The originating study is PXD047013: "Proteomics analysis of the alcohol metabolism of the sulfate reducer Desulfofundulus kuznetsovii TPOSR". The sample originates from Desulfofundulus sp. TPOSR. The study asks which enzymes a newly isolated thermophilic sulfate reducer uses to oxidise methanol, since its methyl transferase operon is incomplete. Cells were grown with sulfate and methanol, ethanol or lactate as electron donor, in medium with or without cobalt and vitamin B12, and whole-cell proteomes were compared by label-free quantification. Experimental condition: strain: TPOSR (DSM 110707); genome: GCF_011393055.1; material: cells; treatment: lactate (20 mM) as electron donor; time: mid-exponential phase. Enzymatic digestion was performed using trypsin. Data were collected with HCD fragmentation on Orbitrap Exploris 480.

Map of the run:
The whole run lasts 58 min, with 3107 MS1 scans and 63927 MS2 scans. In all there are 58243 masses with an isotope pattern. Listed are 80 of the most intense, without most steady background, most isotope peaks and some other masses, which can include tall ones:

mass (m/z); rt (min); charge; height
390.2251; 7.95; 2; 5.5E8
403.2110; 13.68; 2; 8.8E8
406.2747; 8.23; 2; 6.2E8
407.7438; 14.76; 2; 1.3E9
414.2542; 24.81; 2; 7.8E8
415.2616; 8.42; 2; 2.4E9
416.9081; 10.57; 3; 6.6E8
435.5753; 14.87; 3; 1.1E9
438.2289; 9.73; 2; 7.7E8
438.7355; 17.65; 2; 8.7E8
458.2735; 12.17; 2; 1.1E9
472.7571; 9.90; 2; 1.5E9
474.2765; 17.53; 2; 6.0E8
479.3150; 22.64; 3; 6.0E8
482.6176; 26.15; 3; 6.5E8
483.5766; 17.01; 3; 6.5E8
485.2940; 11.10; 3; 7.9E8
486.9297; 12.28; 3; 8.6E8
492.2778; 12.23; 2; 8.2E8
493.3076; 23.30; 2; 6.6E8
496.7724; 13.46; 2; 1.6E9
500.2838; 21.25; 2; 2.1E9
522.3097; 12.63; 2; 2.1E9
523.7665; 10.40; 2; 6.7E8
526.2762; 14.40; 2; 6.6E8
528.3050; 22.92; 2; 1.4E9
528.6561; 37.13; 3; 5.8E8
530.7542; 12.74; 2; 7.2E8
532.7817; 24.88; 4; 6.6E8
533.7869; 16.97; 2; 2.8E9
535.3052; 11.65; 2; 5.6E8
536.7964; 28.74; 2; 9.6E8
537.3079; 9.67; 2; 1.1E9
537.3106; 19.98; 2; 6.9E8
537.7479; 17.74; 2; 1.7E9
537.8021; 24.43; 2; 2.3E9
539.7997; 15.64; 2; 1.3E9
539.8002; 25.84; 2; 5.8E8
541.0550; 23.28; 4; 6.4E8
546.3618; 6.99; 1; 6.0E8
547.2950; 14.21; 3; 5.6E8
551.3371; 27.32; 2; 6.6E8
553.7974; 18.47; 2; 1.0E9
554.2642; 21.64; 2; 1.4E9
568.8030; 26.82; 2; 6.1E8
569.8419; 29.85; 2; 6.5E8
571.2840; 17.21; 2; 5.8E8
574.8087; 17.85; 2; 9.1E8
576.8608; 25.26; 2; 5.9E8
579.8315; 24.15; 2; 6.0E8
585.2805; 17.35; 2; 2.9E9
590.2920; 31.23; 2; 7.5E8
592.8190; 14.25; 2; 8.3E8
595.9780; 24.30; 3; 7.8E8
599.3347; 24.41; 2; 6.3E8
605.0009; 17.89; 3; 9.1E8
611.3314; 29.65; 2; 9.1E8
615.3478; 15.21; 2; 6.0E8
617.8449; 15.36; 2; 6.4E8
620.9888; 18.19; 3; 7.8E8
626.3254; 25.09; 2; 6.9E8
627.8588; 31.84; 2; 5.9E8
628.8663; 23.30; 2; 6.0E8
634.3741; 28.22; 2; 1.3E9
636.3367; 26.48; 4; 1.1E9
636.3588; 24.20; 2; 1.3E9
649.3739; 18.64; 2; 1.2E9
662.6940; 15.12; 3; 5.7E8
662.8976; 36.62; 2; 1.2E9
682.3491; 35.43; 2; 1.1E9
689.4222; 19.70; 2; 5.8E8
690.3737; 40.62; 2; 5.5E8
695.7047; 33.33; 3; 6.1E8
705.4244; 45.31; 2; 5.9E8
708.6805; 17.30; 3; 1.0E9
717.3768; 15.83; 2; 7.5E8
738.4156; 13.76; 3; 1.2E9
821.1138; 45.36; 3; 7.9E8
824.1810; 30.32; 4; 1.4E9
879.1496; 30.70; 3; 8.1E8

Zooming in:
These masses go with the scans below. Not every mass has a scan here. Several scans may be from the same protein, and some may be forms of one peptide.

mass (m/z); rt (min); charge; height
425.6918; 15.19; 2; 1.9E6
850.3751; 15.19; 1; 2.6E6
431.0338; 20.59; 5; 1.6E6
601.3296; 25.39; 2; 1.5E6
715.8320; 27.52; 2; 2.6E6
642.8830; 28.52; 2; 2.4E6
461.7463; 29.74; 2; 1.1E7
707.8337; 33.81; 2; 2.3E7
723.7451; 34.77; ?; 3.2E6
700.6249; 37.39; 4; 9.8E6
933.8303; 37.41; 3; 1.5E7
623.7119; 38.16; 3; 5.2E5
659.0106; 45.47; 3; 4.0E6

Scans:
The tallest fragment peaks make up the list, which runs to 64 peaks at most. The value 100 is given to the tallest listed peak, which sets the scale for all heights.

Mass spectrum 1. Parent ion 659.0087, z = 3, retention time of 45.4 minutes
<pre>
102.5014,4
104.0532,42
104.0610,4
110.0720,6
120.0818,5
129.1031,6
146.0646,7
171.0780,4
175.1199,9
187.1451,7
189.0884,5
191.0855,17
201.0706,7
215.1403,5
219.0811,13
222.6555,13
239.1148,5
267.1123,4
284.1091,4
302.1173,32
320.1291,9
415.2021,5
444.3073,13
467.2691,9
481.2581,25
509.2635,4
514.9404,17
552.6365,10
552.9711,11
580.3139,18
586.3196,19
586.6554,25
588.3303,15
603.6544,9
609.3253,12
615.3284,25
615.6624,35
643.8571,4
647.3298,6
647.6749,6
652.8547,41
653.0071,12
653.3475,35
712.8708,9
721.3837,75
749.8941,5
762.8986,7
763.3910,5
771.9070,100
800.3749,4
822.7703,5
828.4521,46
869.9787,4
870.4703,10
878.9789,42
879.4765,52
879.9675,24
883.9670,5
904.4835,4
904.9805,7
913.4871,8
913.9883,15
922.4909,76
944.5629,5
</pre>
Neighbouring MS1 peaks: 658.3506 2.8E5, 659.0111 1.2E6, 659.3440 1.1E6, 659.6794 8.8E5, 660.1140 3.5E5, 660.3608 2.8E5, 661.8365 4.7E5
Shortlist:
1) MSTLTHEIENLFDRLR [firm]
Assigned peaks: y12²⁺ (771.9070); y15²⁺ (922.4909); y11²⁺ (721.3837); y14²⁺+i (879.4765); y13²⁺ (828.4521); y14²⁺ (878.9789); immonium M (104.0532); y10²⁺ (652.8547); y15³⁺+i (615.6624); b3-H2O (302.1173); y15³⁺ (615.3284); y14³⁺+i (586.6554); y14³⁺ (586.3196); a2 (191.0855); y15-H2O²⁺+i (913.9883); y9²⁺ (588.3303); y3²⁺ (222.6555); b2 (219.0811); y3 (444.3073); p-H2O³⁺ (653.0071); y13³⁺+i (552.9711); y13³⁺ (552.6365); y7²⁺ (467.2691); b3 (320.1291); y11-NH3²⁺ (712.8708); y1 (175.1199); y15-H2O²⁺ (913.4871); y12-H2O²⁺ (762.8986); int. TL-CO (187.1451); b2-H2O (201.0706); immonium H (110.0720); int. TL (215.1403); y12-NH3²⁺ (763.3910); int. ST (189.0884); immonium F (120.0818); b4-H2O (415.2021); int. TH (239.1148); int. HE (267.1123); int. ST-H2O (171.0780)

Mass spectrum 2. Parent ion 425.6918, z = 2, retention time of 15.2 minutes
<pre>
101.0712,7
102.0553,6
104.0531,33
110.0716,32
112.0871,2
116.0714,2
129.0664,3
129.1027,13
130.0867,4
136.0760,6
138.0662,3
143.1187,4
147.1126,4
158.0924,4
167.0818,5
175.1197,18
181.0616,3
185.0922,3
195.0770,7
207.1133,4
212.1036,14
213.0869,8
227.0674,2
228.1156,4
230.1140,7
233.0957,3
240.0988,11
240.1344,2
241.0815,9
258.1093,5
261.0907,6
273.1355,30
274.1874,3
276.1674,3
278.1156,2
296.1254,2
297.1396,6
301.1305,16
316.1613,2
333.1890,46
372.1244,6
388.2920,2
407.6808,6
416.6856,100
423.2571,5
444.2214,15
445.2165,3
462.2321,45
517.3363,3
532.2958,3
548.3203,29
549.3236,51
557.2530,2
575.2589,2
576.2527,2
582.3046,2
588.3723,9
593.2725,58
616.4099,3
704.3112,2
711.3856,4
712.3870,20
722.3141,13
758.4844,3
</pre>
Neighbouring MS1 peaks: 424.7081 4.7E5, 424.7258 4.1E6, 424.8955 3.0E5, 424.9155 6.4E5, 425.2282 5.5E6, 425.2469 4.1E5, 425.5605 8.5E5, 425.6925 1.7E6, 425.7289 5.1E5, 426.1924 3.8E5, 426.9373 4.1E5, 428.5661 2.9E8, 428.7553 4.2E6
Shortlist:
1) QEMEGTR [firm]
Assigned peaks: p-H2O²⁺ (416.6856); y5 (593.2725); y3 (333.1890); y4 (462.2321); immonium M (104.0531); y1 (175.1197); y4-H2O (444.2214); y6 (722.3141); b2-H2O (240.0988); b2-NH3 (241.0815); a2 (230.1140); a1 (101.0712); b3-NH3 (372.1244); int. EM (261.0907); y5²⁺ (297.1396); immonium E (102.0553); b2 (258.1093); y1-NH3 (158.0924); int. EM-CO (233.0957); y2 (276.1674); immonium R-NH3 (112.0871); y6-H2O (704.3112); y3-NH3 (316.1613); y5-H2O (575.2589)

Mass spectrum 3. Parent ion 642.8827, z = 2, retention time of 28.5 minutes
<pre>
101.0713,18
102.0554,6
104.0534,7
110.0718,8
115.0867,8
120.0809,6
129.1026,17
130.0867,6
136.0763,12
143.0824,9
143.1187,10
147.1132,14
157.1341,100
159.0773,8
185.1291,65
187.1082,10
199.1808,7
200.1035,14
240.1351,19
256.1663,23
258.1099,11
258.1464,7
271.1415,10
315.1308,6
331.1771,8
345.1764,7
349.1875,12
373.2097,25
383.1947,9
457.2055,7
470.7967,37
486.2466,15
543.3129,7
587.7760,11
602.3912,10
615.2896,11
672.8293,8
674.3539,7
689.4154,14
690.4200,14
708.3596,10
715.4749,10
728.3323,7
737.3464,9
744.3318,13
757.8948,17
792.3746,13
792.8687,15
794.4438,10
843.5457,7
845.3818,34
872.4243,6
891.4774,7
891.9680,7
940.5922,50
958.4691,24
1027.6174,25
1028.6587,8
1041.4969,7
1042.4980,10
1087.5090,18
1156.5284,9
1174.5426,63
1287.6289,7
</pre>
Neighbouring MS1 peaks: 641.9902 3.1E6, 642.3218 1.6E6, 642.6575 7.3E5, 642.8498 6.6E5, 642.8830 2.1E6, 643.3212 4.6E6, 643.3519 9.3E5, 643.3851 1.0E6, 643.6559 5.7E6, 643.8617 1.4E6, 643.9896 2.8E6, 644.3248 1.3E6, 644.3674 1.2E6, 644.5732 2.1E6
Shortlist:
1) ASVSPQLLQTLK [firm]
Assigned peaks: y8 (940.5922); y8²⁺ (470.7967); y9 (1027.6174); b3-H2O (240.1351); immonium Q (101.0713); y1-H2O (129.1026); y1 (147.1132); y6 (715.4749); y5 (602.3912); b2 (159.0773); b4 (345.1764); b3 (258.1464); y1-NH3 (130.0867)

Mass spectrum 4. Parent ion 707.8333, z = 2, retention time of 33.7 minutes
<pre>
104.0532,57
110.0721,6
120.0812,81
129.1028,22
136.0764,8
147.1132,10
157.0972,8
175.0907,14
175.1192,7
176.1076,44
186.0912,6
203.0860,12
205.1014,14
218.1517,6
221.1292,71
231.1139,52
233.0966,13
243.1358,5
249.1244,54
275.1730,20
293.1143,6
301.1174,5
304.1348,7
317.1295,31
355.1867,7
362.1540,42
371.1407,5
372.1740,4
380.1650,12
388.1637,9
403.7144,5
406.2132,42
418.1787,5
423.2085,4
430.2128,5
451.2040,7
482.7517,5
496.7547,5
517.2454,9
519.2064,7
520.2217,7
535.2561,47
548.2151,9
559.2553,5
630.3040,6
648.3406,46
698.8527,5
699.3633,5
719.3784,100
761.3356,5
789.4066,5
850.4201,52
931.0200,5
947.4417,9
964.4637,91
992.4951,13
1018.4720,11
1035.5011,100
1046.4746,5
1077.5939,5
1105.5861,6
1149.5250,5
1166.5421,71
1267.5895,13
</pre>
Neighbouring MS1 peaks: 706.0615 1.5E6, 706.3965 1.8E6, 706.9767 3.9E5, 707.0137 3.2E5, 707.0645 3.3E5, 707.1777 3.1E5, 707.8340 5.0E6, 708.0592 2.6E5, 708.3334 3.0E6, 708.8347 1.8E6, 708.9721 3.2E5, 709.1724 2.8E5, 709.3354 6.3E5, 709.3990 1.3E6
Shortlist:
1) FTMANMAIEMGAK [firm]
Assigned peaks: y10 (1035.5011); y7 (719.3784); y9 (964.4637); immonium F (120.0812); y11 (1166.5421); a2 (221.1292); immonium M (104.0532); b2 (249.1244); b2-H2O (231.1139); y8 (850.4201); y5 (535.2561); y6 (648.3406); y4 (406.2132); b3-H2O (362.1540); int. MAN (317.1295); y1-H2O (129.1028); y3 (275.1730); int. TM-CO (205.1014); int. MA-CO (175.0907); int. TM (233.0966); y12 (1267.5895); int. MA (203.0860); b3 (380.1650); y10-NH3 (1018.4720); y1 (147.1132); b5-NH3 (548.2151); y9-NH3 (947.4417); int. ANMA (388.1637); y5-H2O (517.2454); b4 (451.2040); int. TMA (304.1348); y2 (218.1517); int. IE (243.1358); int. TMAN (418.1787); y11-NH3 (1149.5250); int. NMAI (430.2128); a4 (423.2085)

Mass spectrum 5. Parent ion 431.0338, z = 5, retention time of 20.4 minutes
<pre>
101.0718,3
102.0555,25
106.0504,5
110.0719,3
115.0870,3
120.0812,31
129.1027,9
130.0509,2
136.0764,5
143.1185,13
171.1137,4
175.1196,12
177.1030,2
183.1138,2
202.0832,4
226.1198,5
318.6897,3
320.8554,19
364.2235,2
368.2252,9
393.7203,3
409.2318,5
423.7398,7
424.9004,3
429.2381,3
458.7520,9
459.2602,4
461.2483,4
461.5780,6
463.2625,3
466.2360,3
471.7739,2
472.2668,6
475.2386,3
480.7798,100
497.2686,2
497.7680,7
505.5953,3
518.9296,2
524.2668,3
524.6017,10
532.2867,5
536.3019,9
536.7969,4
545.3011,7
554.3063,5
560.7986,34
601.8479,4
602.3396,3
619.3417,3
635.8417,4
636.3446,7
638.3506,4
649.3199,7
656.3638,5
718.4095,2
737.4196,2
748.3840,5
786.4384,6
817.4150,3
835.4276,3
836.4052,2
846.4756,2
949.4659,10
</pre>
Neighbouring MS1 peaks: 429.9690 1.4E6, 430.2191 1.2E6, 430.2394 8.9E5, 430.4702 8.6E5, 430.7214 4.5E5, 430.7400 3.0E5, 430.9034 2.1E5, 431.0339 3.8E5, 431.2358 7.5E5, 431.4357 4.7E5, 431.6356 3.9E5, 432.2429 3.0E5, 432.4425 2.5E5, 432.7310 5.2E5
Shortlist:
1) IKEYDVSNLEPQVARPHR [firm]
Assigned peaks: y8²⁺ (480.7798); immonium E (102.0555); y8³⁺ (320.8554); int. VA-CO (143.1185); y1 (175.1196); b8 (949.4659); y6²⁺ (368.2252); y9²⁺ (545.3011); b5 (649.3199); y7-NH3²⁺ (423.7398); y8-NH3²⁺ (472.2668); y3 (409.2318); int. PQ (226.1198); b6 (748.3840); immonium Y (136.0764); int. SN (202.0832); y10²⁺ (601.8479); int. VA (171.1137); b7-H2O (817.4150); b8²⁺ (475.2386); b7 (835.4276); b8-H2O²⁺ (466.2360); immonium Q (101.0718); immonium H (110.0719); y5²⁺ (318.6897); y5-NH3 (619.3417); y6-NH3 (718.4095); y7-NH3 (846.4756)

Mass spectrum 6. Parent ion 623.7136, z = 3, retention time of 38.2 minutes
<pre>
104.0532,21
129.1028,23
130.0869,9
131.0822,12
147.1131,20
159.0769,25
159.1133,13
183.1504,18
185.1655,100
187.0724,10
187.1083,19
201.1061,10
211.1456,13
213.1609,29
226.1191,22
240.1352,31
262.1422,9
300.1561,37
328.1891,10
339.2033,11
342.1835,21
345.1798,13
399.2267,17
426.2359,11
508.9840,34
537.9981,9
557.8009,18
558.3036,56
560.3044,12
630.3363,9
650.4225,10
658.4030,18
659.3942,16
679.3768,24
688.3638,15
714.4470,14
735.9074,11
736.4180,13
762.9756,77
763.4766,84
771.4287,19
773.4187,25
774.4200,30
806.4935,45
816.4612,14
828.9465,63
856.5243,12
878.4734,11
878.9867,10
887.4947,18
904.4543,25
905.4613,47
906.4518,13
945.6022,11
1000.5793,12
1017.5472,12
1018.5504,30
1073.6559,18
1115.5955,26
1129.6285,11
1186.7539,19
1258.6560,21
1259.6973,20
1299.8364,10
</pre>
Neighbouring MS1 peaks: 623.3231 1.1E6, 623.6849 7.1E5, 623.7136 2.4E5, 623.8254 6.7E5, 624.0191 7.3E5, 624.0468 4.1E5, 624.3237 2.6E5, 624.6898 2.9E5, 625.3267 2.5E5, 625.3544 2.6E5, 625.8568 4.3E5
Compared with scan 3, the neutral mass is about 584.37 Da heavier. Shared peaks include that scan's b2, b4 and y1. Shifted by that mass, divided by the ion's charge: scan 3's y5 to 1186.7539 (y10 here), y6 to 1299.8364 (y11 here), y8²⁺ to 762.9756 (y13²⁺ here).
Shortlist:
1) ASVSPQLLQTLKTELIK [good]
Assigned peaks: y13²⁺+i (763.4766); y13²⁺ (762.9756); y14²⁺ (806.4935); b3-H2O (240.1352); b2 (159.0769); y1-H2O (129.1028); y1 (147.1131); y10 (1186.7539); y9 (1073.6559); y12²⁺ (714.4470); b4 (345.1798); a2 (131.0822); int. SPQL (426.2359); int. PQL (339.2033); y8 (945.6022); y11 (1299.8364); y11²⁺ (650.4225); y14³⁺ (537.9981); y1-NH3 (130.0869)
Probably co-isolated: MPLMDGLEALR/2 at m/z 623.32, with b3 (342.1835); y7 (773.4187); y8 (904.4543); y9 (1017.5472)

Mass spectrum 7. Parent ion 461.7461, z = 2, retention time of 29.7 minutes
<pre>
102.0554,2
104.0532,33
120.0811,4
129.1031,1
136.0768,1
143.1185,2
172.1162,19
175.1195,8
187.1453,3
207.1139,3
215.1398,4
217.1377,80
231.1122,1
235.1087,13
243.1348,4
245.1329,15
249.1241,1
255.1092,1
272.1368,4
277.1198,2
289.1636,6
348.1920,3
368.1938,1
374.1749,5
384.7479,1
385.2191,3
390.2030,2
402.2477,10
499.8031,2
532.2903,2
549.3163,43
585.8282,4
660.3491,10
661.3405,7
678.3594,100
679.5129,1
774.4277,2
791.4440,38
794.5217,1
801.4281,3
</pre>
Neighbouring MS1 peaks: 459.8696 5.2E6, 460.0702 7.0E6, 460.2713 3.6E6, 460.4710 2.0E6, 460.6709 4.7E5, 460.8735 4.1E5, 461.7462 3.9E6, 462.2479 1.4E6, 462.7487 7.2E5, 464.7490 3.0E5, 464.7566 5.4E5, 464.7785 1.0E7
Shortlist:
1) MLEFLNR [firm]
Assigned peaks: y5 (678.3594); a2 (217.1377); y4 (549.3163); y6 (791.4440); immonium M (104.0532); b2 (245.1329); y3 (402.2477); y5-H2O (660.3491); y1 (175.1195); y2 (289.1636); b3 (374.1749); int. LE-CO (215.1398); int. LE (243.1348); y2-NH3 (272.1368); immonium F (120.0811); y3-NH3 (385.2191); int. EF (277.1198); y4-NH3 (532.2903); immonium E (102.0554); int. LEF (390.2030); int. EF-CO (249.1241)

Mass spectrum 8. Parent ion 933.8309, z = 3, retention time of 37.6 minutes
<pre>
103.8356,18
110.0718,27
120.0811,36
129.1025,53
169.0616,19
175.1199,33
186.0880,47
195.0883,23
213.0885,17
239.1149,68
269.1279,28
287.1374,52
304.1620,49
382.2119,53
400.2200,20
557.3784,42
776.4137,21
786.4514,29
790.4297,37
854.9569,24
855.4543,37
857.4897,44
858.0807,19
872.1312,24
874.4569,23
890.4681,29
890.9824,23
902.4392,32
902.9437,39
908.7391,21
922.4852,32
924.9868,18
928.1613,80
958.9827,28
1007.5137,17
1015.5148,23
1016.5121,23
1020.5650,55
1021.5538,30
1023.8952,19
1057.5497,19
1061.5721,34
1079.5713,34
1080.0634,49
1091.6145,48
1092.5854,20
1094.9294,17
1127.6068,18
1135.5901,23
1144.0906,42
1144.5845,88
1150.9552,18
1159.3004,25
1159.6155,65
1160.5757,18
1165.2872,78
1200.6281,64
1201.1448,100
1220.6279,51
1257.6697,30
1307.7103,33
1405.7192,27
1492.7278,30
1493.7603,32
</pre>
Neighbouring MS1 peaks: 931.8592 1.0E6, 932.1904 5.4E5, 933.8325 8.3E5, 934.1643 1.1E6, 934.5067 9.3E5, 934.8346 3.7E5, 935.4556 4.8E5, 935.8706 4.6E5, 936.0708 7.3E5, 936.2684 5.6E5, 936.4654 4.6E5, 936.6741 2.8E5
Shortlist:
1) GQTIIEKILSSHSGQEAYANDIVVAR [firm]
Assigned peaks: y21²⁺+i (1144.5845); p-NH3³⁺ (928.1613); y22²⁺ (1200.6281); y9 (1020.5650); b4-H2O (382.2119); b3 (287.1374); y11 (1220.6279); y20²⁺+i (1080.0634); b2 (186.0880); y8 (857.4897); y21²⁺ (1144.0906); y5 (557.3784); y17²⁺+i (902.9437); b15²⁺ (790.4297); b16²⁺+i (855.4543); y20²⁺ (1079.5713); y1 (175.1199); y17²⁺ (902.4392); y14 (1492.7278); y7 (786.4514); b17²⁺ (890.4681); b3-H2O (269.1279); y18²⁺ (958.9827); y13 (1405.7192); immonium H (110.0718); y24³⁺ (872.1312); b16²⁺ (854.9569); y21-NH3²⁺ (1135.5901); y19²⁺ (1015.5148); b4 (400.2200); b2-NH3 (169.0616); b19²⁺ (1007.5137)

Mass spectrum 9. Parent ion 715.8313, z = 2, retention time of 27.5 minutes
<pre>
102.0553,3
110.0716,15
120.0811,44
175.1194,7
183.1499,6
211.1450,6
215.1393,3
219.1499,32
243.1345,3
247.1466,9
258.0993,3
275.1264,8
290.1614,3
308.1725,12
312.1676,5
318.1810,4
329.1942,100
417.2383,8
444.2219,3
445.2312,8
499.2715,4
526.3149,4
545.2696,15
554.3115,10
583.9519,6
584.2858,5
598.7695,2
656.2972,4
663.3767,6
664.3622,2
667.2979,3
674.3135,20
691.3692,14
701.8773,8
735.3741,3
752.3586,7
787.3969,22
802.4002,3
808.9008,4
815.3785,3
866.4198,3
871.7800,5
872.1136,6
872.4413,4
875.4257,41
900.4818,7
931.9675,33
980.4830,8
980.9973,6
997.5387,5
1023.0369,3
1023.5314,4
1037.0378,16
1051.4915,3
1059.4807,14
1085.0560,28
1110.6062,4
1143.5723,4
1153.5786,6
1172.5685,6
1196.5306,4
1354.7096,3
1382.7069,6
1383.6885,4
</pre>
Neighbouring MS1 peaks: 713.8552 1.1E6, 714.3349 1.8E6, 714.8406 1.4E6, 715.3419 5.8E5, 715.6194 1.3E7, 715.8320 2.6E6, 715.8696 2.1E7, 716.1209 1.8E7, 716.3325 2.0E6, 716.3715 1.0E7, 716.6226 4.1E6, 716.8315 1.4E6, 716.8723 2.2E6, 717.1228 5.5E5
Relative to scan 4, the neutral mass is about 16.00 Da heavier. Shifted by that mass: that scan's y7 to 735.3741, y8 to 866.4198, y10 to 1051.4915.
Shortlist:
1) FTMANMAIEM[Oxidation]GAK [fair]
2) FTMANM[Oxidation]AIEMGAK [speculative]
Assigned peaks (first sequence): immonium F (120.0811); y8 (866.4198); y7 (735.3741); immonium E (102.0553); y10 (1051.4915)

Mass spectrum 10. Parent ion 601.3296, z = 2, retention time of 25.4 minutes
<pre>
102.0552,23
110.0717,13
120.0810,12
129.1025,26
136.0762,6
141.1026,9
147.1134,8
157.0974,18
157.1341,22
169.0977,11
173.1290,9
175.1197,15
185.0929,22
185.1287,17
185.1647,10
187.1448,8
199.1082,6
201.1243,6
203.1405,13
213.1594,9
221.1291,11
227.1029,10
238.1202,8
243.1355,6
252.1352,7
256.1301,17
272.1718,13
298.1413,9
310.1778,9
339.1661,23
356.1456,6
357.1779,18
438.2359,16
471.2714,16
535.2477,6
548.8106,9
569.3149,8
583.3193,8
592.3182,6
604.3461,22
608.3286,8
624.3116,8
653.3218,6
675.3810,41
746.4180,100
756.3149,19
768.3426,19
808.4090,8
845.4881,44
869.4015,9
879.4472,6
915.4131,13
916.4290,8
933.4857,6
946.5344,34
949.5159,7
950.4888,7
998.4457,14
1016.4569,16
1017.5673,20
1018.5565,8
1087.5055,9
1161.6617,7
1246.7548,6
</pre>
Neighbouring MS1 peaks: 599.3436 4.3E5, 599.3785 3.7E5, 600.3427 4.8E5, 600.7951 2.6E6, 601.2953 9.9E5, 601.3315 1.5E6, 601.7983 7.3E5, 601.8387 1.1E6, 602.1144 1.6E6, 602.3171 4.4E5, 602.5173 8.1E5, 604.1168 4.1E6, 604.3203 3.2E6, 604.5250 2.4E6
Shortlist:
1) SPATVAASALTGR [good]
Assigned peaks: y8 (746.4180); y9 (845.4881); y7 (675.3810); y10 (946.5344); b4-H2O (339.1661); y6 (604.3461); int. AL-CO (157.1341); b2 (185.0929); y11 (1017.5673); b4 (357.1779); a2 (157.0974); int. AL (185.1287); b3 (256.1301); b5-H2O (438.2359); y1 (175.1197); int. PA (169.0977); int. PA-CO (141.1026); y12-H2O²⁺ (548.8106); int. TV-CO (173.1290); b3-H2O (238.1202); int. TV (201.1243)

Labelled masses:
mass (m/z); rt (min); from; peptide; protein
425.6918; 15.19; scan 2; QEMEGTR; leuC
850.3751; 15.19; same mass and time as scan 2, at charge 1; QEMEGTR; leuC
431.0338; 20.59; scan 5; IKEYDVSNLEPQVARPHR; leuC
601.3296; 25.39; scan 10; SPATVAASALTGR; leuC
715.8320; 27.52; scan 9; FTMANMAIEM[Oxidation]GAK (site uncertain); leuC
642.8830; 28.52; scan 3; ASVSPQLLQTLK; minE
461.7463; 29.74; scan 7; MLEFLNR; minE
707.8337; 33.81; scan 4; FTMANMAIEMGAK; leuC
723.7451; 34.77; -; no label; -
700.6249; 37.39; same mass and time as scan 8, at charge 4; GQTIIEKILSSHSGQEAYANDIVVAR; leuC
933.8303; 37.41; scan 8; GQTIIEKILSSHSGQEAYANDIVVAR; leuC
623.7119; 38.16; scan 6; ASVSPQLLQTLKTELIK; minE
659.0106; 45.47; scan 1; MSTLTHEIENLFDRLR; Chemotaxis protein CheA (A0A1M6K131)

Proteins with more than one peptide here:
- Scans 2, 4, 5, 8, 9 and 10: 5 peptides of 3-isopropylmalate dehydratase large subunit (leuC, A0A1M6ISZ5, Desulfofundulus thermosubterraneus). These scans cover residues 2-27, 46-52, 209-221, 257-274 and 397-409 of its 418 residues.
- Scans 3, 6 and 7: 3 peptides of Cell division topological specificity factor (minE, A0A1M6FJA8, Desulfofundulus thermosubterraneus). These scans cover residues 1-7 and 33-49 of its 95 residues.